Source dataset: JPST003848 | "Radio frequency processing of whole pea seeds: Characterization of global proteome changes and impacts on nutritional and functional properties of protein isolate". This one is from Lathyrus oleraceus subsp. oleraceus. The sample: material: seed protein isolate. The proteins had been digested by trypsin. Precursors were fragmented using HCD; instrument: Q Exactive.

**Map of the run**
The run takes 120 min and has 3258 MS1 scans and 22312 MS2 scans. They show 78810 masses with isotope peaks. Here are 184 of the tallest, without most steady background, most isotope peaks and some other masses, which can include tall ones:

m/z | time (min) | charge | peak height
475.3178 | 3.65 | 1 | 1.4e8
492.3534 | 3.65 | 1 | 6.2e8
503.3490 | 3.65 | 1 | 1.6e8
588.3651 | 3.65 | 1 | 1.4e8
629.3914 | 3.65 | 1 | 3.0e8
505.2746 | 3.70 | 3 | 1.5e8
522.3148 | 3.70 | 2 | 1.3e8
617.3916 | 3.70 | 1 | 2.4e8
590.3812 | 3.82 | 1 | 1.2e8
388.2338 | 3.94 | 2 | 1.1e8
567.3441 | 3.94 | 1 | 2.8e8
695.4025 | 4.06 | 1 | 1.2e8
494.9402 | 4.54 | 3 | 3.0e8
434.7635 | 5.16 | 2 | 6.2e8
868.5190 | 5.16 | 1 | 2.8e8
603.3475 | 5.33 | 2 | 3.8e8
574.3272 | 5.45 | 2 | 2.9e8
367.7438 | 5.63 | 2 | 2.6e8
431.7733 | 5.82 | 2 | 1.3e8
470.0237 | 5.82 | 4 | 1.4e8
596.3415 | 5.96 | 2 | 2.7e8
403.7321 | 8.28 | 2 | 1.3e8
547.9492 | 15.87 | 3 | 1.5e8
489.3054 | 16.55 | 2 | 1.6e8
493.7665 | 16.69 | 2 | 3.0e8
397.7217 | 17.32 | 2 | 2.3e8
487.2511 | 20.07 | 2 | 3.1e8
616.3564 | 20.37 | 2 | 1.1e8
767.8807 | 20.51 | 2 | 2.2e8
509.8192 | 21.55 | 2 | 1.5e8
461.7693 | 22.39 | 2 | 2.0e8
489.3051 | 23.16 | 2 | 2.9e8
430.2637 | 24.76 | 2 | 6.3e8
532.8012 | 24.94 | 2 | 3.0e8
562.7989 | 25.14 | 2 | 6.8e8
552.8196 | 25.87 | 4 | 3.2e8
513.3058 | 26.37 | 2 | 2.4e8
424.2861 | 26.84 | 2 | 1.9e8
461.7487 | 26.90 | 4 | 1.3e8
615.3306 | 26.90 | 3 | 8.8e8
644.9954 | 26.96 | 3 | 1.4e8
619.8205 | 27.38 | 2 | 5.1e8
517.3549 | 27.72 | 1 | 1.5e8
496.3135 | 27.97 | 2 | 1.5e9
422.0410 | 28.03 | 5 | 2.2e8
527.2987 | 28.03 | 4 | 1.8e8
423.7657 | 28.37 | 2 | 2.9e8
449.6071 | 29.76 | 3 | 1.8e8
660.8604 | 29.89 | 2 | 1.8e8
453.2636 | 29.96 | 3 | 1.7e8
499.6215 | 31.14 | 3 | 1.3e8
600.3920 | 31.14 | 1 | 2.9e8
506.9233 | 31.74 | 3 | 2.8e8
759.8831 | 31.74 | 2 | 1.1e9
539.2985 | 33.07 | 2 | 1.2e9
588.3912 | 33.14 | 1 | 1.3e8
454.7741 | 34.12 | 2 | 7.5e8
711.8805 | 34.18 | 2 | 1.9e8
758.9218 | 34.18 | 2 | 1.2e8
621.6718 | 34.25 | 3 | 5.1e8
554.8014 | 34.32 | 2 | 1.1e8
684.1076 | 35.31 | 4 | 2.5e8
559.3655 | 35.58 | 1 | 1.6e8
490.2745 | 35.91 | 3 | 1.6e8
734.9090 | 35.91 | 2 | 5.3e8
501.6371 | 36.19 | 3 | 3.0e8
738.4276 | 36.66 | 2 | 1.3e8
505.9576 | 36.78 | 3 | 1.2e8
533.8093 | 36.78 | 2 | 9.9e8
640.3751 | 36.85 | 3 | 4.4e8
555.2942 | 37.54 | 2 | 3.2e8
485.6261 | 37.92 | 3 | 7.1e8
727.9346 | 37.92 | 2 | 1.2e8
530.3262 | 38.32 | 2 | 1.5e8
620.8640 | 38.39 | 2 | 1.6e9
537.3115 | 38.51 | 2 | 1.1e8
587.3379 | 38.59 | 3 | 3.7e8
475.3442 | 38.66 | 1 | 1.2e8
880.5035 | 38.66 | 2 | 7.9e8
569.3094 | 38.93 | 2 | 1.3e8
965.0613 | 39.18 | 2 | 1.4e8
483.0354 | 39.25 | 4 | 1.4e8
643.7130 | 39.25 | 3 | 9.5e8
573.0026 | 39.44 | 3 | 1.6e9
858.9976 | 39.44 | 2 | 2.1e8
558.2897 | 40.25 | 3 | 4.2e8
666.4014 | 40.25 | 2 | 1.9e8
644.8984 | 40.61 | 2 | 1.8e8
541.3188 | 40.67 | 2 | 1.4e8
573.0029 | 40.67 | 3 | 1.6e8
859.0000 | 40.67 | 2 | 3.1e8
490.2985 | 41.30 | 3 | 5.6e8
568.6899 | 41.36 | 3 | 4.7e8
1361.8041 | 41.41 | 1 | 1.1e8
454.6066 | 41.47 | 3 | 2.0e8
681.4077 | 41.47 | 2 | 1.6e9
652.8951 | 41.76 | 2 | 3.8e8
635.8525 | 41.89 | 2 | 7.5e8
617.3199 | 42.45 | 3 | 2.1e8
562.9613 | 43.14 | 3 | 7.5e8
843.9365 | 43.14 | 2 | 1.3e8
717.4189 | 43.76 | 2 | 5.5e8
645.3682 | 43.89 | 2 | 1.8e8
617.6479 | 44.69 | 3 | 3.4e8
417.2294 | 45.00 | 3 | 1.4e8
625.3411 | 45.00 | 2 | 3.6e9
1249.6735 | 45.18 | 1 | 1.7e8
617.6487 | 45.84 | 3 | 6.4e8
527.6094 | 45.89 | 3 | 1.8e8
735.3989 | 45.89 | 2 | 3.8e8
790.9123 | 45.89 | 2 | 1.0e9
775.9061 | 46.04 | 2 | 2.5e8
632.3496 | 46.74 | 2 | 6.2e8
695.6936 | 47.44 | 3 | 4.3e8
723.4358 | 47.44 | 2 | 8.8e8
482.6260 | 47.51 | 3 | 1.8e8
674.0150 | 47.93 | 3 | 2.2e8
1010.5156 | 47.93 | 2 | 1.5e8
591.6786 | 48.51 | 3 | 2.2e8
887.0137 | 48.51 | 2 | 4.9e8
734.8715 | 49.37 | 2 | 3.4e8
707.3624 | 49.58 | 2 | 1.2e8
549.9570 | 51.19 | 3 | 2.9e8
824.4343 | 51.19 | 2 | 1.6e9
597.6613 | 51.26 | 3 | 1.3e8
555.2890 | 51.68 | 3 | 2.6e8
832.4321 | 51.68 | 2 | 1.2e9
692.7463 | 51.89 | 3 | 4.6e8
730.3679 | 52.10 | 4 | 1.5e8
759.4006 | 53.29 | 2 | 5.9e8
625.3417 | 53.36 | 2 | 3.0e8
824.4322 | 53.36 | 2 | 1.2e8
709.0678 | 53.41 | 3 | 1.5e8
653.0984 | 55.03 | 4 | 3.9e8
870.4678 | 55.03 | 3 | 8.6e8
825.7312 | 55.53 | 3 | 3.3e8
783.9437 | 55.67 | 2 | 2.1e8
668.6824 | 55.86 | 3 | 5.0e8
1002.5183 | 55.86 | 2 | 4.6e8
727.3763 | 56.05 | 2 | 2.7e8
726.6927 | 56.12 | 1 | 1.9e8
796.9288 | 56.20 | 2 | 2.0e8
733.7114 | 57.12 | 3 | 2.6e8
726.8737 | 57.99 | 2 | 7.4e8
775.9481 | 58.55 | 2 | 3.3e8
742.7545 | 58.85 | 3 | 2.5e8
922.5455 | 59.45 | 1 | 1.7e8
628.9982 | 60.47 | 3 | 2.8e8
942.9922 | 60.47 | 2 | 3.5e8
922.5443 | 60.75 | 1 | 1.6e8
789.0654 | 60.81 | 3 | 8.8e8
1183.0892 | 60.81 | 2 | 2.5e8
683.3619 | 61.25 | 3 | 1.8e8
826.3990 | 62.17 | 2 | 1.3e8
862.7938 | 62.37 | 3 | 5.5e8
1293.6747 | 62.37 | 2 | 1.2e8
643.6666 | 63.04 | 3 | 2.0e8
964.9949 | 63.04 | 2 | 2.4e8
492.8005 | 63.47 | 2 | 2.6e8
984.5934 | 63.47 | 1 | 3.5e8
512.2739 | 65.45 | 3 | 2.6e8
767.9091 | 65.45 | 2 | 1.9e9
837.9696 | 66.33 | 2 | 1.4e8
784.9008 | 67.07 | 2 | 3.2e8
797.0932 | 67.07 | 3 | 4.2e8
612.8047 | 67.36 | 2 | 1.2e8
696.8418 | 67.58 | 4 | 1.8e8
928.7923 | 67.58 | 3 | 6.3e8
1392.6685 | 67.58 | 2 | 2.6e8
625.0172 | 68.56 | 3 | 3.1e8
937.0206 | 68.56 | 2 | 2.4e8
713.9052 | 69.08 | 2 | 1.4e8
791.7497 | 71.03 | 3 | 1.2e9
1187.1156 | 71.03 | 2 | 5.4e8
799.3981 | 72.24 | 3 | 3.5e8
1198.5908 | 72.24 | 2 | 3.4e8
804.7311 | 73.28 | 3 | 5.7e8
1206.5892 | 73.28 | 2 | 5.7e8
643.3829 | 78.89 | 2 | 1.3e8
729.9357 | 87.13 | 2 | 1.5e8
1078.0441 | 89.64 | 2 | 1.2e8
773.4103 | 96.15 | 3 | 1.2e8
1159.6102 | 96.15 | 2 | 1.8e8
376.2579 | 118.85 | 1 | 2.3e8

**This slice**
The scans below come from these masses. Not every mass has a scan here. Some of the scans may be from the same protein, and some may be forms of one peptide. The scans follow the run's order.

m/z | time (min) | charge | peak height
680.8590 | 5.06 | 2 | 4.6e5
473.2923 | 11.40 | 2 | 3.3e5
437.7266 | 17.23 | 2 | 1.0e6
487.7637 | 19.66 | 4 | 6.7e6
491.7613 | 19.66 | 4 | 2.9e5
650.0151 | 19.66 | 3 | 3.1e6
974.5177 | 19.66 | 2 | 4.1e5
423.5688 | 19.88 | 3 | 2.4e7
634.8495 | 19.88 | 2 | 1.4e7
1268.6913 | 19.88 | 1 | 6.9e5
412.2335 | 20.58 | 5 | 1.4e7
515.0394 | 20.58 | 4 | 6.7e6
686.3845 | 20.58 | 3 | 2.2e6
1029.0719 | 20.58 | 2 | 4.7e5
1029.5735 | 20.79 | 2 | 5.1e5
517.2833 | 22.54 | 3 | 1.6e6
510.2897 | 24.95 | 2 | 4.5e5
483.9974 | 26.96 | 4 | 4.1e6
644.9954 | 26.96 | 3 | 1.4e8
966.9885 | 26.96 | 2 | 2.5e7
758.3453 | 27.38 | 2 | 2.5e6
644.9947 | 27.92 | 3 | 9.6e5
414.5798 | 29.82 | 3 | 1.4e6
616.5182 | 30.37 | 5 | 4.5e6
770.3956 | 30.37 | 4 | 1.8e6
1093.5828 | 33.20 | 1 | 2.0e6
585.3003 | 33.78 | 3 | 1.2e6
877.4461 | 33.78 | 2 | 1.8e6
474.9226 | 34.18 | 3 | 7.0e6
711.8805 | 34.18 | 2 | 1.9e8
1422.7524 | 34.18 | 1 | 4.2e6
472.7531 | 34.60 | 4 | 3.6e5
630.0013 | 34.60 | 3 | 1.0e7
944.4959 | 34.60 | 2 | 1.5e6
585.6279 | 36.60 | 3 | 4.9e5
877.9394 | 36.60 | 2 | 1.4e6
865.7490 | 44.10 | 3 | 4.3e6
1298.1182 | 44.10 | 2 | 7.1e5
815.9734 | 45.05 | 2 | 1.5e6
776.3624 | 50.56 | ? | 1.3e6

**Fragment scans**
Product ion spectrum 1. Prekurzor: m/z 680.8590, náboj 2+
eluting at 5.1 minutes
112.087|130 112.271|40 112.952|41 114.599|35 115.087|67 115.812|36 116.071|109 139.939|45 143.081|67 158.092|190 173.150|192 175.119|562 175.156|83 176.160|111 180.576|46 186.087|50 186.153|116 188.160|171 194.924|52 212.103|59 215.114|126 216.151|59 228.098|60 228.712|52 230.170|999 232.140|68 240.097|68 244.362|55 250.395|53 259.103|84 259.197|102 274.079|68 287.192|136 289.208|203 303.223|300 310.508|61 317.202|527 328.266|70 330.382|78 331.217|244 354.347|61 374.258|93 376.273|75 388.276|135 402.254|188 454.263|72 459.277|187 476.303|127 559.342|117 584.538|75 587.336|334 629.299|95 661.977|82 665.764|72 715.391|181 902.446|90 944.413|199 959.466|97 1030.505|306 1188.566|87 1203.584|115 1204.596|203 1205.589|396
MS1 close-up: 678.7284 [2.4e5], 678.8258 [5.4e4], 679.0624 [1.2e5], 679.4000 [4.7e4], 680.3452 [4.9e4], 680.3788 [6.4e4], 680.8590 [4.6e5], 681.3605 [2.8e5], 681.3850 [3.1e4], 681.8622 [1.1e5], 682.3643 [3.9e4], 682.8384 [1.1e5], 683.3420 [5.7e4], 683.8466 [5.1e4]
Marked peaks: y1 +R = 175.119, y2 +G = 232.140, y9 = 902.446, y10 +G = 959.466, b1 +[TMT6plex]-T = 331.217, b2 +A = 402.254, b3 +G = 459.277, b4 +Q = 587.336, b5 +Q = 715.391, b9 = 1030.505, y1-NH3 = 158.092, y2-NH3 = 215.114, y7-NH3 = 629.299, a1 = 303.223, a2 = 374.258, a4 = 559.342, SGN internal = 259.103, R-NH3 immonium = 112.087, tag ion = 230.170
Likeliest peptide: [TMT6plex]-TAGQQGSGNVGR
Confidence: 99%

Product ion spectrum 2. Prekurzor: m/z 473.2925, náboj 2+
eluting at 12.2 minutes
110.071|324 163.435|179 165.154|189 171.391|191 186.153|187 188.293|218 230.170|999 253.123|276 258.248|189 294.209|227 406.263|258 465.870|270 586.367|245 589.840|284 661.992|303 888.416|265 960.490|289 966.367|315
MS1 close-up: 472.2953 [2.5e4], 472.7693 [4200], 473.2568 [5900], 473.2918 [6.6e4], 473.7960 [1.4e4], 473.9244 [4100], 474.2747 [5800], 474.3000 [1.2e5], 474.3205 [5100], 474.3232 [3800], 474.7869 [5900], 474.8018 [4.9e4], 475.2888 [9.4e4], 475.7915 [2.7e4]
Marked peaks: none
Likeliest peptide: unidentified

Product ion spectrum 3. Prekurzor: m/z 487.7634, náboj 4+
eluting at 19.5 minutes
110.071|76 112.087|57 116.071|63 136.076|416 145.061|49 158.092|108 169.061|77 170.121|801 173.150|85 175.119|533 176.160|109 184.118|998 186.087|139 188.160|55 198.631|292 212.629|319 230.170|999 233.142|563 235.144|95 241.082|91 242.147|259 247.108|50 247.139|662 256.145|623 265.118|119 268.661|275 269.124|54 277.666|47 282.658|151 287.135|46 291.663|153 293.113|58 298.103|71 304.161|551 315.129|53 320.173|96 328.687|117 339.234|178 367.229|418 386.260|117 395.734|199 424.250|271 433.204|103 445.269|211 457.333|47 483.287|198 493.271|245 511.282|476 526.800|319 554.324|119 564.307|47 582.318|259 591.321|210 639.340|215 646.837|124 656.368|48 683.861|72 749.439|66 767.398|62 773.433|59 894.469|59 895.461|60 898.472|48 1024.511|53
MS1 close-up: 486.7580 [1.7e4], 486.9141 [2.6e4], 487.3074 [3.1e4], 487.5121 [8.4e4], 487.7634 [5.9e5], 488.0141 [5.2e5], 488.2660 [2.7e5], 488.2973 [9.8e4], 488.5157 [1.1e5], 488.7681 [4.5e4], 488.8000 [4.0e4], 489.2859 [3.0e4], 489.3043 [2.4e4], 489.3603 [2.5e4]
Marked peaks: y1 +R = 175.119, y2 +E = 304.161, y3 +E = 433.204, y4++ +K[TMT6plex] = 395.734, y5++ +V = 445.269, y6++ +Y = 526.800, y7++ +E = 591.321, y9++ +GQ = 683.861, b1 +[TMT6plex]-H = 367.229, b1++ = 184.118, b2 +G = 424.250, b2++ = 212.629, b3 +S = 511.282, b3++ = 256.145, b4 +A = 582.318, b4++ = 291.663, b5 +G = 639.340, b5++ = 320.173, b6 +Q = 767.398, y1-NH3 = 158.092, y2-NH3 = 287.135, y4-NH3 = 773.433, y8-NH3++ = 646.837, b3-H2O = 493.271, b3-H2O++ = 247.139, b4-H2O = 564.307, b4-H2O++ = 282.658, a1 = 339.234, a3 = 483.287, a4 = 554.324, GS internal = 145.061, GQ internal = 186.087, EY-CO internal = 265.118, EY internal = 293.113, GQE internal = 315.129, VK[TMT6plex] internal = 457.333, EYVK[TMT6plex] internal = 749.439, H immonium = 110.071, R-NH3 immonium = 112.087, Y immonium = 136.076, tag ion = 230.170
Likeliest peptide: [TMT6plex]-HGSAGQEYVK[TMT6plex]EER
Confidence: 99%

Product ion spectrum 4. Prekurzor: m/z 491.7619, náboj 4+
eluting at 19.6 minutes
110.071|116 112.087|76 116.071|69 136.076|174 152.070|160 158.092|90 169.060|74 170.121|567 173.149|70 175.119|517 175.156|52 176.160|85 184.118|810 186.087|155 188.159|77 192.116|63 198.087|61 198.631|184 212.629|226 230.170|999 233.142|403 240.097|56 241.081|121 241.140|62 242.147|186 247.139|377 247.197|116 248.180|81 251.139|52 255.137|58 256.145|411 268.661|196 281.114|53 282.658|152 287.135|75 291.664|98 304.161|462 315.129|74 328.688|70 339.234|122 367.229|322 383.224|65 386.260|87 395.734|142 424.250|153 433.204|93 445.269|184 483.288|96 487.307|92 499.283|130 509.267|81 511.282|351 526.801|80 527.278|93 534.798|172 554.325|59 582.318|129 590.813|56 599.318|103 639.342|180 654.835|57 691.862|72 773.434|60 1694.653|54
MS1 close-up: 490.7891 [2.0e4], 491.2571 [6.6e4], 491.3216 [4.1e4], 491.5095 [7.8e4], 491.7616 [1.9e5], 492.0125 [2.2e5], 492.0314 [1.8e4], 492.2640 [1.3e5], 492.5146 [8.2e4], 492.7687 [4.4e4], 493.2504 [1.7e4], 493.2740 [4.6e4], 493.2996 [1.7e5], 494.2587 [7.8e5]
Marked peaks: none
Likeliest peptide: no reliable match

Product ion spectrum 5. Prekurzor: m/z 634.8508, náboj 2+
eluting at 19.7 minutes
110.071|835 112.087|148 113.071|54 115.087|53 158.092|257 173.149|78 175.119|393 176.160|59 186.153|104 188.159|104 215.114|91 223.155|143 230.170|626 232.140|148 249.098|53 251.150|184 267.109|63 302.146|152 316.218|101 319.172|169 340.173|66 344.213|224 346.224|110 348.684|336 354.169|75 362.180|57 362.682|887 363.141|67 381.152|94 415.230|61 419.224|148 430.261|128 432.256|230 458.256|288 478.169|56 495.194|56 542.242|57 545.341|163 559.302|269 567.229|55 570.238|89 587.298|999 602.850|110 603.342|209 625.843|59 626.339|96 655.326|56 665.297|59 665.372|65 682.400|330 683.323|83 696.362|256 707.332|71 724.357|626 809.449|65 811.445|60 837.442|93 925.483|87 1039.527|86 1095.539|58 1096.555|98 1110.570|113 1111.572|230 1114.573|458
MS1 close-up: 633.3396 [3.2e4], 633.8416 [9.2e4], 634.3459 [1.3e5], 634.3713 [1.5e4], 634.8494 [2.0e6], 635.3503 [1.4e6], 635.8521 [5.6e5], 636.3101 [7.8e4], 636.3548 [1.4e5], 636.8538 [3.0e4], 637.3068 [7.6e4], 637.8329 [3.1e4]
Marked peaks: y1 +R = 175.119, y2 +G = 232.140, y3 +S = 319.172, y4 +L = 432.256, y5 +L = 545.341, y6 +H = 682.400, y7 +E = 811.445, y8 +N = 925.483, b1 +[TMT6plex]-N = 344.213, b2 +N = 458.256, b3 +E = 587.298, b4 +H = 724.357, b4++ = 362.682, b5 +L = 837.442, b5++ = 419.224, y1-NH3 = 158.092, y2-NH3 = 215.114, y3-NH3 = 302.146, y4-NH3 = 415.230, y6-NH3 = 665.372, b4-NH3 = 707.332, b4-NH3++ = 354.169, a1 = 316.218, a2 = 430.261, a3 = 559.302, a4 = 696.362, a5 = 809.449, p-H2O++ = 625.843, p-NH3++ = 626.339, HL-CO internal = 223.155, EH-H2O internal = 249.098, HL internal = 251.150, EH internal = 267.109, NEH-H2O internal = 363.141, NEH internal = 381.152, H immonium = 110.071, R-NH3 immonium = 112.087, tag ion = 230.170
Likeliest peptide: [TMT6plex]-NNEHLLSGR
Confidence: 99%

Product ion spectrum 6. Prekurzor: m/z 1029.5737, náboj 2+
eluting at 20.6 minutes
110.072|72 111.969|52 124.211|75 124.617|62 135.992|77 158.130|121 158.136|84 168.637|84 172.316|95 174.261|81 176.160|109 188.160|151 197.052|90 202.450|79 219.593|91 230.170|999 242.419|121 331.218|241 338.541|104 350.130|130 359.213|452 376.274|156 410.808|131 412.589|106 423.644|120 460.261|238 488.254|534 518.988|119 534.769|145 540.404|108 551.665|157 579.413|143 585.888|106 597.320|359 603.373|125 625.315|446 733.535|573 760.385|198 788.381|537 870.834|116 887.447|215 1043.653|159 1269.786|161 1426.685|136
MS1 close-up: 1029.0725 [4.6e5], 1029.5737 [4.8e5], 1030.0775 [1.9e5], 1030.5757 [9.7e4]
Marked peaks: y1 +K[TMT6plex] = 376.274, y2 +K[TMT6plex] = 733.535, y7 = 1269.786, b1 +[TMT6plex]-E = 359.213, b2 +E = 488.254, b3 +H = 625.315, b4 +Y = 788.381, b5 +V = 887.447, a1 = 331.218, a2 = 460.261, a3 = 597.320, a4 = 760.385, H immonium = 110.072, tag ion = 230.170
Likeliest peptide: [TMT6plex]-EEHYVQHGDK[TMT6plex]K[TMT6plex] picked at isotope +1
Confidence: 99%

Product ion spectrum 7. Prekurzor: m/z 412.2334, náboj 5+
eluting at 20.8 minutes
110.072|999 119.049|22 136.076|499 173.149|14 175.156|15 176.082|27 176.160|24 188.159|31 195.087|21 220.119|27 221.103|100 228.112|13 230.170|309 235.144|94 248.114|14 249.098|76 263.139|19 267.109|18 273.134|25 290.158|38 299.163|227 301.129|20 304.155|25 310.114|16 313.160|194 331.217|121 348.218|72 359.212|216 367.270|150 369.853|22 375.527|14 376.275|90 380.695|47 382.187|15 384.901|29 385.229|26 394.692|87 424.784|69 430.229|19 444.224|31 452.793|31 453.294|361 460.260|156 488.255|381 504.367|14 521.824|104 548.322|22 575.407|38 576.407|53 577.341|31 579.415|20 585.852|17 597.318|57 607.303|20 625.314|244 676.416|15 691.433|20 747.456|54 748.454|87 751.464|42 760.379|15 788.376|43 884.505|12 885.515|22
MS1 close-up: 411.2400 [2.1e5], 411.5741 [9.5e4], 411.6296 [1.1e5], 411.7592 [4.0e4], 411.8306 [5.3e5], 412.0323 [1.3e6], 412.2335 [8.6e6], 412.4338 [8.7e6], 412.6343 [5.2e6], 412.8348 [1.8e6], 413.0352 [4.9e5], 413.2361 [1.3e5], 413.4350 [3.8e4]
Marked peaks: y1 +K[TMT6plex] = 376.275, y2++ +K[TMT6plex] = 367.270, y3++ +D = 424.784, y4++ +G = 453.294, y5++ +H = 521.824, y5+++ = 348.218, y6++ +Q = 585.852, b1 +[TMT6plex]-E = 359.212, b2 +E = 488.255, b3 +H = 625.314, b3++ = 313.160, b4 +Y = 788.376, b4++ = 394.692, b5++ +V = 444.224, y6-NH3++ = 577.341, b3-H2O = 607.303, b3-H2O++ = 304.155, a1 = 331.217, a2 = 460.260, a3 = 597.318, a4 = 760.379, HG internal = 195.087, YV-CO internal = 235.144, EH-H2O internal = 249.098, YV internal = 263.139, EH internal = 267.109, HY-CO internal = 273.134, HY internal = 301.129, HGD internal = 310.114, H immonium = 110.072, Y immonium = 136.076, tag ion = 230.170
Likeliest peptide: [TMT6plex]-EEHYVQHGDK[TMT6plex]K[TMT6plex]
Confidence: 99%

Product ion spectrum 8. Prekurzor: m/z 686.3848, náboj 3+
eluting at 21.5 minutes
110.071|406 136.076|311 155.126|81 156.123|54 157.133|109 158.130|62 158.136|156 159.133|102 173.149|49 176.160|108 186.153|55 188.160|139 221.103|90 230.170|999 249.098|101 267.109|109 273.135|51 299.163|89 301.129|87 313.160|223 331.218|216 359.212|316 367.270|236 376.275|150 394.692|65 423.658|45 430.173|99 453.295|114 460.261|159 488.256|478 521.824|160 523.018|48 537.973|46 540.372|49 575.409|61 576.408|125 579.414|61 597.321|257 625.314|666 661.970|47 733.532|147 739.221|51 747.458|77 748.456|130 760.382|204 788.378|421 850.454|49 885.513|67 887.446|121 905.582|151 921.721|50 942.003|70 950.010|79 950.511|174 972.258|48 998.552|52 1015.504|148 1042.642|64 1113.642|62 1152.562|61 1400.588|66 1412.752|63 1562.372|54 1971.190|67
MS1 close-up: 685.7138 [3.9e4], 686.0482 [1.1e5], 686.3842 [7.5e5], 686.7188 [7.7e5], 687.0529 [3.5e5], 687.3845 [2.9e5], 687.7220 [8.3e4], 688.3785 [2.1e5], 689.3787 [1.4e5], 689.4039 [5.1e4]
The same neutral mass as scan 7, at another charge. The peaks in common include scan 7's b3, b3++, b4, b4++, y1, y2++, y4++ and y5++.
Marked peaks: y1 +K[TMT6plex] = 376.275, y2 +K[TMT6plex] = 733.532, y2++ = 367.270, y4 +GD = 905.582, y4++ = 453.295, y5 +H = 1042.642, y5++ = 521.824, b1 +[TMT6plex]-E = 359.212, b2 +E = 488.256, b3 +H = 625.314, b3++ = 313.160, b4 +Y = 788.378, b4++ = 394.692, b5 +V = 887.446, b6 +Q = 1015.504, b7 +H = 1152.562, a1 = 331.218, a2 = 460.261, a3 = 597.321, a4 = 760.382, EH-H2O internal = 249.098, EH internal = 267.109, HY-CO internal = 273.135, HY internal = 301.129, EHY internal = 430.173, H immonium = 110.071, Y immonium = 136.076, tag ion = 230.170
Likeliest peptide: [TMT6plex]-EEHYVQHGDK[TMT6plex]K[TMT6plex]
Confidence: 99%

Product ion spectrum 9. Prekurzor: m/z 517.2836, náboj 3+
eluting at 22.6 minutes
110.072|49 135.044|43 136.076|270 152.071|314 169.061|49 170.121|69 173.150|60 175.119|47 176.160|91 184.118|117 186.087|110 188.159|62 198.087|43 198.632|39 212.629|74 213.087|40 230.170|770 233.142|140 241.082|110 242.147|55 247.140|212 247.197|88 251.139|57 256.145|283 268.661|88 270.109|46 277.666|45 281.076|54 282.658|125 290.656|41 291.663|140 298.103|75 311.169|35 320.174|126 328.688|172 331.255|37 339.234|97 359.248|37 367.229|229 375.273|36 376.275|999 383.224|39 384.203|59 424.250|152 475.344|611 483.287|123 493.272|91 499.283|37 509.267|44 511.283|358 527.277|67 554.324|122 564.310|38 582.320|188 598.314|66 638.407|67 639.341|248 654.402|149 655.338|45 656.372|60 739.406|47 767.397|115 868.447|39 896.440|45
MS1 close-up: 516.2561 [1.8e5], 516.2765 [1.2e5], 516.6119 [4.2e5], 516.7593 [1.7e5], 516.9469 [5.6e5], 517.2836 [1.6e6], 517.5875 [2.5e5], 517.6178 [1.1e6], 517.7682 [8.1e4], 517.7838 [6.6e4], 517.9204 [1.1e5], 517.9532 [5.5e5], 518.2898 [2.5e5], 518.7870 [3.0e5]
Marked peaks: none
Likeliest peptide: none found

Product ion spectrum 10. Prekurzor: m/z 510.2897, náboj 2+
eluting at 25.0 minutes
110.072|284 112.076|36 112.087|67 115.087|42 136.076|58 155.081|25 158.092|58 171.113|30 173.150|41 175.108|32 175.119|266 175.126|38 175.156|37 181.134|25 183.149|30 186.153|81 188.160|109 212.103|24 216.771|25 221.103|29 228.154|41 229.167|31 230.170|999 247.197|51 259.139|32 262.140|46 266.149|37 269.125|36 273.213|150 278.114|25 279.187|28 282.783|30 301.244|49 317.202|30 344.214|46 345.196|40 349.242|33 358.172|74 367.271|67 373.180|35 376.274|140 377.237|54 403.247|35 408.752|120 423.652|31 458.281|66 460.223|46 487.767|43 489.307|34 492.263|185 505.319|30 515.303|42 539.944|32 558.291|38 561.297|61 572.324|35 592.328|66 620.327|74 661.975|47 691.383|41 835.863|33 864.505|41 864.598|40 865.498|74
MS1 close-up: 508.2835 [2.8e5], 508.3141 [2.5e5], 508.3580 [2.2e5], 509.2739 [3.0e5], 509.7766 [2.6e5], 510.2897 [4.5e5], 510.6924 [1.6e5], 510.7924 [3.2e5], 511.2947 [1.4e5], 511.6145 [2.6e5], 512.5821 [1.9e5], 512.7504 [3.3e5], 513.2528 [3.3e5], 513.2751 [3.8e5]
Marked peaks: none
Likeliest peptide: no reliable match

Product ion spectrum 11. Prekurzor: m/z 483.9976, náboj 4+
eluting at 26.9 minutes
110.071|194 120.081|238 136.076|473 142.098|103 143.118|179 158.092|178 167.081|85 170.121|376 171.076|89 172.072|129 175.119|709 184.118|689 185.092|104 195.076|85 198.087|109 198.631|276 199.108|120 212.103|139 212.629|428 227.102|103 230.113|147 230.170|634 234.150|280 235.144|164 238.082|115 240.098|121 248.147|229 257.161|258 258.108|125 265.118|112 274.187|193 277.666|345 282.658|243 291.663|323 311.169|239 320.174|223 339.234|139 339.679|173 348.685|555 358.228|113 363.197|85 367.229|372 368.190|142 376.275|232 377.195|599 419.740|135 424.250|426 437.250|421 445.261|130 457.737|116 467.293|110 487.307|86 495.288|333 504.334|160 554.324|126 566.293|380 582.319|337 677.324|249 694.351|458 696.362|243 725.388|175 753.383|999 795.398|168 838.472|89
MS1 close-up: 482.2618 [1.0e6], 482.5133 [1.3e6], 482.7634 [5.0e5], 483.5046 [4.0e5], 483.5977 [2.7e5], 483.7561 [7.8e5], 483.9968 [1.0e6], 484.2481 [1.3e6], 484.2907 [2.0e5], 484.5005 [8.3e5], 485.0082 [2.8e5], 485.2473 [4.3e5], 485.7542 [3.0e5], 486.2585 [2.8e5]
Marked peaks: y1 +R = 175.119, y2 +V = 274.187, y3 +Y = 437.250, y4 +E = 566.293, y5 +Q = 694.351, y6 +T = 795.398, b1 +[TMT6plex]-H = 367.229, b1++ = 184.118, b2 +G = 424.250, b2++ = 212.629, b3 +A = 495.288, b3++ = 248.147, b4 +S = 582.319, b4++ = 291.663, b5++ +G = 320.174, b6 +G = 696.362, b6++ = 348.685, b7 +G = 753.383, b7++ = 377.195, y1-NH3 = 158.092, y2-NH3 = 257.161, y5-NH3 = 677.324, b4-H2O++ = 282.658, b5-H2O++ = 311.169, b6-H2O++ = 339.679, b7-H2O++ = 368.190, a1 = 339.234, a3 = 467.293, a4 = 554.324, a7 = 725.388, GN internal = 172.072, TQ-H2O internal = 212.103, TQ internal = 230.113, QE-H2O internal = 240.098, QE internal = 258.108, H immonium = 110.071, Y immonium = 136.076, tag ion = 230.170
Likeliest peptide: [TMT6plex]-HGASGGGIGNTTQEYVR
Confidence: 99%

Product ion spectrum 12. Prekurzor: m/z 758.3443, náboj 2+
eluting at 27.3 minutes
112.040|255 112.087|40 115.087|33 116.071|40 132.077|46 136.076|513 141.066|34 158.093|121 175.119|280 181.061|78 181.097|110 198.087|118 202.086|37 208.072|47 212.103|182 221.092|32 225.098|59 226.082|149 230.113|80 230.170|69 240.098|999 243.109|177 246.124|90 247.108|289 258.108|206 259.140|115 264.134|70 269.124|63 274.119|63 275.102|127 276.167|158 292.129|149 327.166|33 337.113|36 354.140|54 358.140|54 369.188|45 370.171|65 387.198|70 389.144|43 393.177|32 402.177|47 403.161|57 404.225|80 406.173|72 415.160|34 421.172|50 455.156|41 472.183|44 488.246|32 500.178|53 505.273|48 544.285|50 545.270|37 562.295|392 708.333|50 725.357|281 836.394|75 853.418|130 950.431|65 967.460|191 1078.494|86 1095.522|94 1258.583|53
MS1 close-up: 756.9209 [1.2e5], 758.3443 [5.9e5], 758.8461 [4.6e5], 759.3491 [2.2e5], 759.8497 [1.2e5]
Marked peaks: y1 +R = 175.119, y2 +T = 276.167, y3 +Q = 404.225, y4 +T = 505.273, y5 +G = 562.295, y6 +Y = 725.357, y7 +Q = 853.418, y8 +N = 967.460, y9 +Q = 1095.522, y10 +Y = 1258.583, b2 +[Acetyl]-SQ = 258.108, b3 +Y = 421.172, y1-NH3 = 158.093, y2-NH3 = 259.140, y3-NH3 = 387.198, y4-NH3 = 488.246, y5-H2O = 544.285, y5-NH3 = 545.270, y6-NH3 = 708.333, y7-NH3 = 836.394, y8-NH3 = 950.431, y9-NH3 = 1078.494, b2-H2O = 240.098, b3-H2O = 403.161, a2 = 230.113, a3 = 393.177, YG internal = 221.092, QN internal = 243.109, QY-CO internal = 264.134, QY internal = 292.129, YQN internal = 406.173, R-NH3 immonium = 112.087, Y immonium = 136.076
Likeliest peptide: [Acetyl]-SQYQNQYGTQTR
Confidence: 99%

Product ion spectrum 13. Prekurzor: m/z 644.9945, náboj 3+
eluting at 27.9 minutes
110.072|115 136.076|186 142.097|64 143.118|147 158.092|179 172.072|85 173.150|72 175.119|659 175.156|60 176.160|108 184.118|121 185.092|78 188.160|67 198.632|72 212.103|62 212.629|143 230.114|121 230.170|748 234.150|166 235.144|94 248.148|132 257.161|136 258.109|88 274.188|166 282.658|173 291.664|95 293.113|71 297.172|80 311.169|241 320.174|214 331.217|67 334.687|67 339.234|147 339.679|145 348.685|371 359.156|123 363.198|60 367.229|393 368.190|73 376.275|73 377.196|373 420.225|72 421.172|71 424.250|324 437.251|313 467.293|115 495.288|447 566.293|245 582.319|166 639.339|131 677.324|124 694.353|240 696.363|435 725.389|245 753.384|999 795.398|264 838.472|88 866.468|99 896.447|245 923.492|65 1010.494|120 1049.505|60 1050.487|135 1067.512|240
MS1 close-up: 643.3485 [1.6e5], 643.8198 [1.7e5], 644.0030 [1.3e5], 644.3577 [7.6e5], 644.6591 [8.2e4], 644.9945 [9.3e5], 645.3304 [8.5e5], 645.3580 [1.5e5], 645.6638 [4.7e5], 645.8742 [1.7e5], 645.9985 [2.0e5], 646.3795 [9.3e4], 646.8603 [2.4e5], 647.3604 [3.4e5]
Same neutral mass as scan 11, at another charge. Recurring here: scan 11's b7, b7++, y1, y2, y3, y4, y5 and y6.
Marked peaks: y1 +R = 175.119, y2 +V = 274.188, y3 +Y = 437.251, y4 +E = 566.293, y5 +Q = 694.353, y6 +T = 795.398, y7 +T = 896.447, y8 +N = 1010.494, y9 +G = 1067.512, b1 +[TMT6plex]-H = 367.229, b1++ = 184.118, b2 +G = 424.250, b2++ = 212.629, b3 +A = 495.288, b3++ = 248.148, b4 +S = 582.319, b4++ = 291.664, b5 +G = 639.339, b5++ = 320.174, b6 +G = 696.363, b6++ = 348.685, b7 +G = 753.384, b7++ = 377.196, b8 +I = 866.468, b9 +G = 923.492, y1-NH3 = 158.092, y2-NH3 = 257.161, y3-NH3 = 420.225, y5-NH3 = 677.324, y9-H2O = 1049.505, y9-NH3 = 1050.487, b4-H2O++ = 282.658, b5-H2O++ = 311.169, b6-H2O++ = 339.679, b7-H2O++ = 368.190, a1 = 339.234, a3 = 467.293, a7 = 725.389, a8 = 838.472, GN internal = 172.072, TQ-H2O internal = 212.103, TQ internal = 230.114, QE internal = 258.109, EY internal = 293.113, TQE internal = 359.156, QEY internal = 421.172, H immonium = 110.072, Y immonium = 136.076, tag ion = 230.170
Likeliest peptide: [TMT6plex]-HGASGGGIGNTTQEYVR
Confidence: 99%

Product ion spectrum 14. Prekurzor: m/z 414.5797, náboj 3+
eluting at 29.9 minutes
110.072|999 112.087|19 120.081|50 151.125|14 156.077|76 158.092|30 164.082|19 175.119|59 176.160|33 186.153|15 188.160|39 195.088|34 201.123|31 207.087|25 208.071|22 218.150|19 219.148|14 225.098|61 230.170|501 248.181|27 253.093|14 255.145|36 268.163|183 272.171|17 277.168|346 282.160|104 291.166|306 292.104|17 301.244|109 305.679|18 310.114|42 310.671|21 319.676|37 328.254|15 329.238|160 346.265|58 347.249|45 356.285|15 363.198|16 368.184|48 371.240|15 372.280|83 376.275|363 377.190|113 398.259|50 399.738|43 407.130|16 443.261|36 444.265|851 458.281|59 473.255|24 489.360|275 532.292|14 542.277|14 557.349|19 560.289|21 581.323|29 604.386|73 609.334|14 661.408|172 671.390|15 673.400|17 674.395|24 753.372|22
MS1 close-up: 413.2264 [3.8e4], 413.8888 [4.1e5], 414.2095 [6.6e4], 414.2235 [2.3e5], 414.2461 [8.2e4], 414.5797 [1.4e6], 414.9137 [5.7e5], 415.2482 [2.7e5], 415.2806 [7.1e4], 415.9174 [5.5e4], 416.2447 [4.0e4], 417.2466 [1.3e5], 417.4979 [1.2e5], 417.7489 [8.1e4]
Marked peaks: y1 +K[TMT6plex] = 376.275, y2 +L = 489.360, y3 +D = 604.386, y4 +G = 661.408, y5++ +H = 399.738, b1 +[TMT6plex]-V = 329.238, b2 +N[Deamidated] = 444.265, b3 +H = 581.323, b3++ = 291.166, b4++ +G = 319.676, b5 +D = 753.372, b5++ = 377.190, b3-H2O++ = 282.160, b4-H2O++ = 310.671, b5-H2O++ = 368.184, a1 = 301.244, HG internal = 195.088, N[Deamidated]H-CO internal = 225.098, N[Deamidated]H internal = 253.093, N[Deamidated]HG internal = 310.114, H immonium = 110.072, tag ion = 230.170
Likeliest peptide: [TMT6plex]-VN[Deamidated]HGDLK[TMT6plex]
Confidence: 99%

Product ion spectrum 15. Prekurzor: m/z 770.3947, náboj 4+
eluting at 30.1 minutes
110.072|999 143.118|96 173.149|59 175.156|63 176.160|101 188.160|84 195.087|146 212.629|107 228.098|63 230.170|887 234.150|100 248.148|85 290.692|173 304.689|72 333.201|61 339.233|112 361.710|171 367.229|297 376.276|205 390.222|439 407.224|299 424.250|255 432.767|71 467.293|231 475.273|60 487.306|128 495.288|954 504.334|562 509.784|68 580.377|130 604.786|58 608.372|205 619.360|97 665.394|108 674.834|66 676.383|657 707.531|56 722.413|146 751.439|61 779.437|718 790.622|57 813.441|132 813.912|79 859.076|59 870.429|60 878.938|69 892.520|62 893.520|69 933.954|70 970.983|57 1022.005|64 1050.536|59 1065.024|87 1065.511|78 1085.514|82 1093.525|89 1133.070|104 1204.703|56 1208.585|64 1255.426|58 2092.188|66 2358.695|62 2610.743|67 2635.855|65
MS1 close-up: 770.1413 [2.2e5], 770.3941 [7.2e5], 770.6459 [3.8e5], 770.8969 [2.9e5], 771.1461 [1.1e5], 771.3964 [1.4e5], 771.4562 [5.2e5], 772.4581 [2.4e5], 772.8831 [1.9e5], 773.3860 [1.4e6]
Marked peaks: y1 +K[TMT6plex] = 376.276, y2 +Q = 504.334, y3 +D = 619.360, y4 +G = 676.383, y5 +H = 813.441, y5++ = 407.224, y8 +EEH = 1208.585, y11++ +YVR = 813.912, y14++ +GQE = 970.983, y16++ +ST = 1065.024, y17++ +G = 1093.525, b1 +[TMT6plex]-H = 367.229, b2 +G = 424.250, b2++ = 212.629, b3 +A = 495.288, b3++ = 248.148, b4 +I = 608.372, b4++ = 304.689, b5 +G = 665.394, b5++ = 333.201, b6 +G = 722.413, b6++ = 361.710, b7 +G = 779.437, b7++ = 390.222, b8 +I = 892.520, b9++ +G = 475.273, b20++ = 1133.070, y2-NH3 = 487.306, y13-NH3++ = 933.954, b10-H2O++ = 509.784, a1 = 339.233, a3 = 467.293, a4 = 580.377, a7 = 751.439, HG internal = 195.087, H immonium = 110.072, tag ion = 230.170, b8 13C = 893.520
Likeliest peptide: [TMT6plex]-HGAIGGGIGSTGQEYVREEHHGDQK[TMT6plex] picked at isotope +1
Confidence: 99%

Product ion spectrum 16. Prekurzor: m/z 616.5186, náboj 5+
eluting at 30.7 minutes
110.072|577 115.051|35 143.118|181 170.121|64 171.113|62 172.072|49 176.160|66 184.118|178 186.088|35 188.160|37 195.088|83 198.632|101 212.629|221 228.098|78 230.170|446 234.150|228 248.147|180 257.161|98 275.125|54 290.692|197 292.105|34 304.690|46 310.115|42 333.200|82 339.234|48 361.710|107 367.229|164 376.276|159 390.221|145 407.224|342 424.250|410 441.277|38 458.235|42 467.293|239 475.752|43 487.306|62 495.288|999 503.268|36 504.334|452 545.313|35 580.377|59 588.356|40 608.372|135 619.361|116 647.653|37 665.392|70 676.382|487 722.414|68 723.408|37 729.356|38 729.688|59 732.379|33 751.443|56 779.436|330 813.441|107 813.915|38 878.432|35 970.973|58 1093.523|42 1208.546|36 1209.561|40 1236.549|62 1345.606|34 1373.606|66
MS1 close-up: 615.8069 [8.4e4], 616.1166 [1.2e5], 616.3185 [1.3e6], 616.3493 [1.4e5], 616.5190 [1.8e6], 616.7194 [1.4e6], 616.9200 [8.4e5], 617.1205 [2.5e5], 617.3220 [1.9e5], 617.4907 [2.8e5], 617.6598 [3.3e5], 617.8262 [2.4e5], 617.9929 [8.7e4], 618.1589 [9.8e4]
Marked peaks: y1 +K[TMT6plex] = 376.276, y2 +Q = 504.334, y3 +D = 619.361, y4 +G = 676.382, y5 +H = 813.441, y5++ = 407.224, y6++ +H = 475.752, y10++ = 732.379, y11++ +Y = 813.915, y12++ +E = 878.432, y14++ +GQ = 970.973, y14+++ = 647.653, y17++ +GST = 1093.523, y17+++ = 729.356, b1 +[TMT6plex]-H = 367.229, b1++ = 184.118, b2 +G = 424.250, b2++ = 212.629, b3 +A = 495.288, b3++ = 248.147, b4 +I = 608.372, b4++ = 304.690, b5 +G = 665.392, b5++ = 333.200, b6 +G = 722.414, b6++ = 361.710, b7 +G = 779.436, b7++ = 390.221, y2-NH3 = 487.306, a1 = 339.234, a3 = 467.293, a4 = 580.377, a7 = 751.443, GG internal = 115.051, IG-CO internal = 143.118, IG internal = 171.113, GGG internal = 172.072, GQ internal = 186.088, HG internal = 195.088, HH internal = 275.125, HGD internal = 310.115, H immonium = 110.072, tag ion = 230.170, y17+++ 13C = 729.688
Likeliest peptide: [TMT6plex]-HGAIGGGIGSTGQEYVREEHHGDQK[TMT6plex] picked at isotope +1
Confidence: 99%

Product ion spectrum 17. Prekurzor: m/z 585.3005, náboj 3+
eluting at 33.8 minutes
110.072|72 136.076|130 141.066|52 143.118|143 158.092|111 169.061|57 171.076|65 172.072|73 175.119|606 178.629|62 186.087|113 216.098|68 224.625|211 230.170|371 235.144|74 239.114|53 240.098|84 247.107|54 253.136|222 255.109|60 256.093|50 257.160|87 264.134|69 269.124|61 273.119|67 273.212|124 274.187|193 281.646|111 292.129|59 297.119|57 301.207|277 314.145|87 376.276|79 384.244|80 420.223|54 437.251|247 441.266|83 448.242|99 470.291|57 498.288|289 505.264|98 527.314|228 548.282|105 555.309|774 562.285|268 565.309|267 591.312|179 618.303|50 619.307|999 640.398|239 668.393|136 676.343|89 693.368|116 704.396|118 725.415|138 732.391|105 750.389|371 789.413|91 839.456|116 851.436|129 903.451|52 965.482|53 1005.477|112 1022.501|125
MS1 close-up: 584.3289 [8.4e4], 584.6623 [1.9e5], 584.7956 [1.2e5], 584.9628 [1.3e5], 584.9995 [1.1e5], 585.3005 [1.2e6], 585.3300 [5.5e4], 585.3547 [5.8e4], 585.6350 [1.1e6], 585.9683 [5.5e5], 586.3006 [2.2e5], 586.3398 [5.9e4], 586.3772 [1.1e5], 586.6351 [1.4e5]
Marked peaks: y1 +R = 175.119, y2 +V = 274.187, y3 +Y = 437.251, y4 +Q = 565.309, y5 +Q = 693.368, y6 +G = 750.389, y7 +T = 851.436, y8 +N = 965.482, y9 +G = 1022.501, b1 +[TMT6plex]-A = 301.207, b2 +M[Oxidation] = 448.242, b3 +G = 505.264, b4 +G = 562.285, b5 +G = 619.307, b6 +I = 732.391, b7 +G = 789.413, b8 +N = 903.451, y1-NH3 = 158.092, y2-NH3 = 257.160, y3-NH3 = 420.223, y4-NH3 = 548.282, y5-NH3 = 676.343, y9-NH3 = 1005.477, b2-CH4SO = 384.244, b3-CH4SO = 441.266, b4-CH4SO = 498.288, b5-CH4SO = 555.309, b6-CH4SO = 668.393, b7-CH4SO = 725.415, b8-CH4SO = 839.456, a1 = 273.212, a5 = 591.312, a6 = 704.396, GN internal = 172.072, GQ internal = 186.087, NT internal = 216.098, GNT-H2O internal = 255.109, QY-CO internal = 264.134, GNT internal = 273.119, QY internal = 292.129, GQQ internal = 314.145, Y immonium = 136.076, tag ion = 230.170
Likeliest peptide: [TMT6plex]-AM[Oxidation]GGGIGNTGQQYVR
Confidence: 99%

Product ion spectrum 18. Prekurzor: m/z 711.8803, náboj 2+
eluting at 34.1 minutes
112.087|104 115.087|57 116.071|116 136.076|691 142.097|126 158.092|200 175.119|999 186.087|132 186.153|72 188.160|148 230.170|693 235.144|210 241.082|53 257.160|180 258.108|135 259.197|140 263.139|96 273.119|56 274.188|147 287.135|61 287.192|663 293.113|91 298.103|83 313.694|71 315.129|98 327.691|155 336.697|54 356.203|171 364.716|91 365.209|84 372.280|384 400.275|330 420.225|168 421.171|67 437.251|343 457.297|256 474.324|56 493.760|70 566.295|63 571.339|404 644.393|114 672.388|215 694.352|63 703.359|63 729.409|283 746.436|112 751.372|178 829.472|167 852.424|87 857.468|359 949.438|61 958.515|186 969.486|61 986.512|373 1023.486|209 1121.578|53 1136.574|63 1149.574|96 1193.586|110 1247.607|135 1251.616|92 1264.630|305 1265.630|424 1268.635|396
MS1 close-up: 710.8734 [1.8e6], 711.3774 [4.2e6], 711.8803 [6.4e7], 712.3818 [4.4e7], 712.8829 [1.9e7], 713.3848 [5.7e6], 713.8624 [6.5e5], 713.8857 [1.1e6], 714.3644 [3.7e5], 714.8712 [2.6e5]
Marked peaks: y1 +R = 175.119, y2 +V = 274.188, y3 +Y = 437.251, y4 +E = 566.295, y5 +Q = 694.352, y6 +G = 751.372, y7 +T = 852.424, y9 +GN = 1023.486, y10 +I = 1136.574, b1 +[TMT6plex]-G = 287.192, b2 +I = 400.275, b3 +G = 457.297, b4 +N = 571.339, b5 +T = 672.388, b6 +G = 729.409, b7 +Q = 857.468, b8 +E = 986.512, b9 +Y = 1149.574, y1-NH3 = 158.092, y2-NH3 = 257.160, y3-NH3 = 420.225, y8-NH3 = 949.438, b8-NH3 = 969.486, a1 = 259.197, a2 = 372.280, a5 = 644.393, a7 = 829.472, a8 = 958.515, a9 = 1121.578, GQ internal = 186.087, YV-CO internal = 235.144, QE internal = 258.108, YV internal = 263.139, GNT internal = 273.119, TGQ internal = 287.135, EY internal = 293.113, GQE internal = 315.129, QEY internal = 421.171, R-NH3 immonium = 112.087, Y immonium = 136.076, tag ion = 230.170
Likeliest peptide: [TMT6plex]-GIGNTGQEYVR
Confidence: 99%

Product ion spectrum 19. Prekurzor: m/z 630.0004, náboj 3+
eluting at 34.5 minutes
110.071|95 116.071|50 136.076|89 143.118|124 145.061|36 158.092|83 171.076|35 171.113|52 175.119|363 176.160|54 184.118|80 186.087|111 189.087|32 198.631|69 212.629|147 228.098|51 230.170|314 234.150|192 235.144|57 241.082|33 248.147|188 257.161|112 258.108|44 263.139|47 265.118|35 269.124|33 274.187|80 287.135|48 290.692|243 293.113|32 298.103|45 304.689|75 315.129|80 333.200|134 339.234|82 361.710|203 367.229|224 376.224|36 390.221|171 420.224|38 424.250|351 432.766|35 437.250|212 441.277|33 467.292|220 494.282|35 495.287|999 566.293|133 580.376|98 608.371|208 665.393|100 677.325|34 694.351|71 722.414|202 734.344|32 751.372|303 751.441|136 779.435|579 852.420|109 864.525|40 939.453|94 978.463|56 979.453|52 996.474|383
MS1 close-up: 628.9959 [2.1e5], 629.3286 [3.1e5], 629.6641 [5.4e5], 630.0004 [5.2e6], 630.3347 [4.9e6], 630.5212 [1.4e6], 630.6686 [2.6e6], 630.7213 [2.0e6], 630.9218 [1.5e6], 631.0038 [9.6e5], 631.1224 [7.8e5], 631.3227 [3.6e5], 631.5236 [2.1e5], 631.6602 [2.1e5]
Marked peaks: y1 +R = 175.119, y2 +V = 274.187, y3 +Y = 437.250, y4 +E = 566.293, y5 +Q = 694.351, y6 +G = 751.372, y7 +T = 852.420, y8 +S = 939.453, y9 +G = 996.474, b1 +[TMT6plex]-H = 367.229, b1++ = 184.118, b2 +G = 424.250, b2++ = 212.629, b3 +A = 495.287, b3++ = 248.147, b4 +I = 608.371, b4++ = 304.689, b5 +G = 665.393, b5++ = 333.200, b6 +G = 722.414, b6++ = 361.710, b7 +G = 779.435, b7++ = 390.221, y1-NH3 = 158.092, y2-NH3 = 257.161, y3-NH3 = 420.224, y5-NH3 = 677.325, y6-NH3 = 734.344, y9-H2O = 978.463, y9-NH3 = 979.453, a1 = 339.234, a3 = 467.292, a4 = 580.376, a7 = 751.441, IG-CO internal = 143.118, GS internal = 145.061, ST-H2O internal = 171.076, IG internal = 171.113, GQ internal = 186.087, ST internal = 189.087, YV-CO internal = 235.144, QE internal = 258.108, YV internal = 263.139, EY-CO internal = 265.118, TGQ-H2O internal = 269.124, TGQ internal = 287.135, EY internal = 293.113, GQE internal = 315.129, H immonium = 110.071, Y immonium = 136.076, tag ion = 230.170
Likeliest peptide: [TMT6plex]-HGAIGGGIGSTGQEYVR
Confidence: 99%

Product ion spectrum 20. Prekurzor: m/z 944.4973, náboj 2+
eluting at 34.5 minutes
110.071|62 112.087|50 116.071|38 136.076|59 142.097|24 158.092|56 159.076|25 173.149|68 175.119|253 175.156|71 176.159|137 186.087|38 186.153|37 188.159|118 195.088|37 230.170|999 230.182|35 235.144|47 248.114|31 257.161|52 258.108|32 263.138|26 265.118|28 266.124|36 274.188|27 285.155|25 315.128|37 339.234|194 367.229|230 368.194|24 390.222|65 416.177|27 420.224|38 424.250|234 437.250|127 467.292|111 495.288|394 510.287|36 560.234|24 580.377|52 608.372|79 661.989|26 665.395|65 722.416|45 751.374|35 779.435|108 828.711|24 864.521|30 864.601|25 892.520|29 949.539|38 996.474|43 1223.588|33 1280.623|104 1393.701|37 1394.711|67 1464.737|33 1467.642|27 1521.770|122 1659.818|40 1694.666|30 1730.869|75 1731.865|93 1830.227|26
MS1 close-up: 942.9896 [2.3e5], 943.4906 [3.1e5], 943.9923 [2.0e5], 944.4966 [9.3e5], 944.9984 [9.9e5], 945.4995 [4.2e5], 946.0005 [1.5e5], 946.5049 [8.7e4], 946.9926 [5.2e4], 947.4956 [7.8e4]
Same neutral mass as scan 19, at another charge and at about the same time. Recurring here: scan 19's b5, b6, b7, y1, y2, y3, y6 and y9.
Marked peaks: y1 +R = 175.119, y2 +V = 274.188, y3 +Y = 437.250, y6 +GQE = 751.374, y9 +GST = 996.474, y13 = 1280.623, y14 +I = 1393.701, y15 +A = 1464.737, y16 +G = 1521.770, b1 +[TMT6plex]-H = 367.229, b2 +G = 424.250, b3 +A = 495.288, b4 +I = 608.372, b5 +G = 665.395, b6 +G = 722.416, b7 +G = 779.435, b8 +I = 892.520, b9 +G = 949.539, y1-NH3 = 158.092, y2-NH3 = 257.161, y3-NH3 = 420.224, a1 = 339.234, a3 = 467.292, a4 = 580.377, a8 = 864.521, TG internal = 159.076, GQ internal = 186.087, YV-CO internal = 235.144, QE internal = 258.108, YV internal = 263.138, IGGG internal = 285.155, GQE internal = 315.128, TGQE internal = 416.177, H immonium = 110.071, R-NH3 immonium = 112.087, Y immonium = 136.076, tag ion = 230.170
Likeliest peptide: [TMT6plex]-HGAIGGGIGSTGQEYVR
Confidence: 99%

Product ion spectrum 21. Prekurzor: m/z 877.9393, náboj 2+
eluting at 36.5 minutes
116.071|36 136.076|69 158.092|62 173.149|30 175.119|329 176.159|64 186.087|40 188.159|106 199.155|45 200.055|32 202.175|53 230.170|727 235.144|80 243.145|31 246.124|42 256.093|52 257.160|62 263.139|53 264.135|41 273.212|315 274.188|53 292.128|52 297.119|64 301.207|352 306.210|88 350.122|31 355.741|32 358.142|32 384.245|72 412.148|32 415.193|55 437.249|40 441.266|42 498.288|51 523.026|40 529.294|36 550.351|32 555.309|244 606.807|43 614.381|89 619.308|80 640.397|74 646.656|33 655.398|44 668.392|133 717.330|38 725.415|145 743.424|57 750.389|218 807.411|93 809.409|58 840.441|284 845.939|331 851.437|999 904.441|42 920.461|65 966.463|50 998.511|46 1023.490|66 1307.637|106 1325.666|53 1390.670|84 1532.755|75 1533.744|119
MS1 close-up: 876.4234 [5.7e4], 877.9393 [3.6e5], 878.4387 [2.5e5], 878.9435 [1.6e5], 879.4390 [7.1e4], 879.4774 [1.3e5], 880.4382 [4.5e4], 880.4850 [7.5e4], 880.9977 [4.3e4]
Against scan 17, this peptide measures about 0.98 Da heavier. Recurring here: that scan's b1, b5, y1, y2, y3, y6 and y7. Shifted by that mass: scan 17's b8 to 904.441, y8 to 966.463, y9 to 1023.490.
Marked peaks: y1 +R = 175.119, y2 +V = 274.188, y3 +Y = 437.249, y6 +GQQ = 750.389, y7 +T = 851.437, y8 +N[Deamidated] = 966.463, y9 +G = 1023.490, y13 = 1307.637, b1 +[TMT6plex]-A = 301.207, b5 = 619.308, b8 +IGN[Deamidated] = 904.441, y1-NH3 = 158.092, y2-NH3 = 257.160, y14-CH4SO = 1390.670, b2-CH4SO = 384.245, b3-CH4SO = 441.266, b4-CH4SO = 498.288, b5-CH4SO = 555.309, b6-CH4SO = 668.392, b7-CH4SO = 725.415, b8-CH4SO = 840.441, b10-CH4SO = 998.511, a1 = 273.212, p-CH4SO++ = 845.939, GQ internal = 186.087, YV-CO internal = 235.144, YV internal = 263.139, QY-CO internal = 264.135, QY internal = 292.128, TGQQ internal = 415.193, Y immonium = 136.076, tag ion = 230.170
Likeliest peptide: [TMT6plex]-AM[Oxidation]GGGIGN[Deamidated]TGQQYVR
Confidence: 99%

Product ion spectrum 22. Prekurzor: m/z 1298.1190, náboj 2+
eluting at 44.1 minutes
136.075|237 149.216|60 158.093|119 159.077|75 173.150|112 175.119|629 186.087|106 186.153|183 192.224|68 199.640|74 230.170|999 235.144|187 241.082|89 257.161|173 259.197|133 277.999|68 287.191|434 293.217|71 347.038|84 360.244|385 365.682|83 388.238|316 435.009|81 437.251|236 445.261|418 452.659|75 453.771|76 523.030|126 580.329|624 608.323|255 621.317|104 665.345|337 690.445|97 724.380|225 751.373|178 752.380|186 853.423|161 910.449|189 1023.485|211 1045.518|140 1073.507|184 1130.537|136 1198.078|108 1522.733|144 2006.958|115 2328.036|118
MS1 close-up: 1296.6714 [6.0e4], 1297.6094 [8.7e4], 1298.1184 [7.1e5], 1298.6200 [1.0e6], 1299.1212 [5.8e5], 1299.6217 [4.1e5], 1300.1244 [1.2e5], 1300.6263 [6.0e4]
Relative to scan 18, this peptide measures about 1172.48 Da heavier. The peaks in common include scan 18's b1, y1, y3, y6 and y9.
Marked peaks: y1 +R = 175.119, y3 +YV = 437.251, y6 +GQE = 751.373, y9 +GNT = 1023.485, y16 = 1522.733, b1 +[TMT6plex]-G = 287.191, b2 +T = 388.238, b3 +G = 445.261, b4 +Y = 608.323, b5 +G = 665.345, b6 +S = 752.380, b7 +T = 853.423, b8 +G = 910.449, b9 +Y = 1073.507, b10 +G = 1130.537, y1-NH3 = 158.093, y2-NH3 = 257.161, a1 = 259.197, a2 = 360.244, a4 = 580.329, a6 = 724.380, a9 = 1045.518, TG internal = 159.077, GQ internal = 186.087, Y immonium = 136.075, tag ion = 230.170
Likeliest peptide: [TMT6plex]-GTGYGSTGYGASGGGIGNTGQEYVR
Confidence: 99%

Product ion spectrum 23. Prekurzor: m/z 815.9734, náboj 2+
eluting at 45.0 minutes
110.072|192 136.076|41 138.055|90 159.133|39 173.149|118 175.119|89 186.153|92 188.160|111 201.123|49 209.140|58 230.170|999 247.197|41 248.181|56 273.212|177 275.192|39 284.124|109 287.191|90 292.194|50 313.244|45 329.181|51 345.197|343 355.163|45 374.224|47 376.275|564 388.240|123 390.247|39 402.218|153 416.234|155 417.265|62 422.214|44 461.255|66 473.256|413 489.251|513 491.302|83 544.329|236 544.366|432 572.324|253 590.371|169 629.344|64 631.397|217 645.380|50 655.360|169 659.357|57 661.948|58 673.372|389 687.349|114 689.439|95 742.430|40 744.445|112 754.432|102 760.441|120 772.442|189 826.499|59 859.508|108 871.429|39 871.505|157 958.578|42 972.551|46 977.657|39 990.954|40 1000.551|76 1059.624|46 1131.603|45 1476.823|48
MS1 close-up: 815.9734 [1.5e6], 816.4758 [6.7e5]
Marked peaks: y1 +K[TMT6plex] = 376.275, y3 +PA = 544.366, y4 +S = 631.397, y5 +E = 760.441, y6 +V = 859.508, y7 +V = 958.578, y8 +T = 1059.624, b1 +[TMT6plex]-D = 345.197, b2 +A = 416.234, b3 +G = 473.256, b4 +V = 572.324, b5 +T = 673.372, b6 +V = 772.442, b7 +V = 871.505, b8 +E = 1000.551, y5-H2O = 742.430, b5-H2O = 655.360, b6-H2O = 754.432, a2 = 388.240, a4 = 544.329, a5 = 645.380, a6 = 744.445, a8 = 972.551, VT internal = 201.123, AGVT internal = 329.181, tag ion = 230.170
Likeliest peptide: [TMT6plex]-DAGVTVVESPAK[TMT6plex]
Confidence: 99%

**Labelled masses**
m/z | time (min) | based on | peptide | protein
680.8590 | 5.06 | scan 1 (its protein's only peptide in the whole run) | [TMT6plex]-TAGQQGSGNVGR | NADH dehydrogenase [ubiquinone] iron-sulfur protein 4, mitochondrial (A0A9D4XCW7) (rests on one peptide)
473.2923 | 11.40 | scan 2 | no label | -
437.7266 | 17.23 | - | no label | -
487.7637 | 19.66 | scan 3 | [TMT6plex]-HGSAGQEYVK[TMT6plex]EER | DHN2
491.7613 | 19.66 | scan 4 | no label | -
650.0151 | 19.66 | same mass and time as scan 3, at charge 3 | [TMT6plex]-HGSAGQEYVK[TMT6plex]EER | DHN2
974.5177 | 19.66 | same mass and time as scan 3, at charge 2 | [TMT6plex]-HGSAGQEYVK[TMT6plex]EER | DHN2
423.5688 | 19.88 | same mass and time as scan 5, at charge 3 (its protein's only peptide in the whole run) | [TMT6plex]-NNEHLLSGR | Defensin-2 (P81930) (rests on one peptide)
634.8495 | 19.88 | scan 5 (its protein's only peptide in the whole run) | [TMT6plex]-NNEHLLSGR | Defensin-2 (P81930) (rests on one peptide)
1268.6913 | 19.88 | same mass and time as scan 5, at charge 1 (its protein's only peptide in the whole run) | [TMT6plex]-NNEHLLSGR | Defensin-2 (P81930) (rests on one peptide)
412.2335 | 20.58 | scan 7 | [TMT6plex]-EEHYVQHGDK[TMT6plex]K[TMT6plex] | Dehydrin (A0A9D4YMF5)
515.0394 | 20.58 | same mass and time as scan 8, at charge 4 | [TMT6plex]-EEHYVQHGDK[TMT6plex]K[TMT6plex] | Dehydrin (A0A9D4YMF5)
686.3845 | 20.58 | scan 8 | [TMT6plex]-EEHYVQHGDK[TMT6plex]K[TMT6plex] | Dehydrin (A0A9D4YMF5)
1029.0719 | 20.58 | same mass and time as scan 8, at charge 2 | [TMT6plex]-EEHYVQHGDK[TMT6plex]K[TMT6plex] | Dehydrin (A0A9D4YMF5)
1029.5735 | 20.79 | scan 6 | [TMT6plex]-EEHYVQHGDK[TMT6plex]K[TMT6plex] picked at isotope +1 | Dehydrin (A0A9D4YMF5)
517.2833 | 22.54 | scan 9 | no label | -
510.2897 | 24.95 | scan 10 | no label | -
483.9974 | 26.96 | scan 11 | [TMT6plex]-HGASGGGIGNTTQEYVR | Dehydrin (A0A9D4YMF5)
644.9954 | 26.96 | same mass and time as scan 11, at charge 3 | [TMT6plex]-HGASGGGIGNTTQEYVR | Dehydrin (A0A9D4YMF5)
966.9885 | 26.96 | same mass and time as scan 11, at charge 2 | [TMT6plex]-HGASGGGIGNTTQEYVR | Dehydrin (A0A9D4YMF5)
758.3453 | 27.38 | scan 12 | [Acetyl]-SQYQNQYGTQTR | Dehydrin (A0A9D4YMF5)
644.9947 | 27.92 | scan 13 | [TMT6plex]-HGASGGGIGNTTQEYVR | Dehydrin (A0A9D4YMF5)
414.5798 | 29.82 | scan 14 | [TMT6plex]-VN[Deamidated]HGDLK[TMT6plex] | Dehydrin (A0A9D4YMF5)
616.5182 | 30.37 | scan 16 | [TMT6plex]-HGAIGGGIGSTGQEYVREEHHGDQK[TMT6plex] picked at isotope +1 | Dehydrin (A0A9D4YMF5)
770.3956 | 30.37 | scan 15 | [TMT6plex]-HGAIGGGIGSTGQEYVREEHHGDQK[TMT6plex] picked at isotope +1 | Dehydrin (A0A9D4YMF5)
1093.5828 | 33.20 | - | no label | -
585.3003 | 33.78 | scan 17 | [TMT6plex]-AM[Oxidation]GGGIGNTGQQYVR | Dehydrin (A0A9D4YMF5)
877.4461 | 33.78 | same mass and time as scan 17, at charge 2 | [TMT6plex]-AM[Oxidation]GGGIGNTGQQYVR | Dehydrin (A0A9D4YMF5)
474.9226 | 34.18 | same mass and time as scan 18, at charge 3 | [TMT6plex]-GIGNTGQEYVR | DHN2 (or a close relative)
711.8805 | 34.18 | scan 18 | [TMT6plex]-GIGNTGQEYVR | DHN2 (or a close relative)
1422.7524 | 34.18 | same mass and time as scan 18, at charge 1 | [TMT6plex]-GIGNTGQEYVR | DHN2 (or a close relative)
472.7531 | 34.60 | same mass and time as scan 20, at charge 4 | [TMT6plex]-HGAIGGGIGSTGQEYVR | Dehydrin (A0A9D4YMF5)
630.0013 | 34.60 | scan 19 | [TMT6plex]-HGAIGGGIGSTGQEYVR | Dehydrin (A0A9D4YMF5)
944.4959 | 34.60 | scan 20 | [TMT6plex]-HGAIGGGIGSTGQEYVR | Dehydrin (A0A9D4YMF5)
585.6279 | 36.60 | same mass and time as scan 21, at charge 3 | [TMT6plex]-AM[Oxidation]GGGIGN[Deamidated]TGQQYVR | Dehydrin (A0A9D4YMF5)
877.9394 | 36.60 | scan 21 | [TMT6plex]-AM[Oxidation]GGGIGN[Deamidated]TGQQYVR | Dehydrin (A0A9D4YMF5)
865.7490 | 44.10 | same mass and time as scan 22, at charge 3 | [TMT6plex]-GTGYGSTGYGASGGGIGNTGQEYVR | DHN2
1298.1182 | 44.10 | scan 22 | [TMT6plex]-GTGYGSTGYGASGGGIGNTGQEYVR | DHN2
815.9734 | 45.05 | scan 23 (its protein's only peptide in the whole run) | [TMT6plex]-DAGVTVVESPAK[TMT6plex] | Succinate--CoA ligase [ADP-forming] subunit alpha, mitochondrial (A0A9D5BK66) (rests on one peptide)
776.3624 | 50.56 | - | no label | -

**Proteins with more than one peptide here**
- Scans 3, 18 and 22: 3 peptides of Dehydrin DHN2 (DHN2, P28640). These scans cover residues 142-166 and 178-190 of its 232 residues. 1 of the peptides could also come from a close relative.
- Scans 6, 7, 8, 11, 12, 13, 14, 15, 16, 17, 19, 20 and 21: 7 peptides of Dehydrin (KIW84_011009, A0A9D4YMF5). These scans cover residues 2-13, 113-123, 209-240, 243-257 and 266-282 of its 324 residues.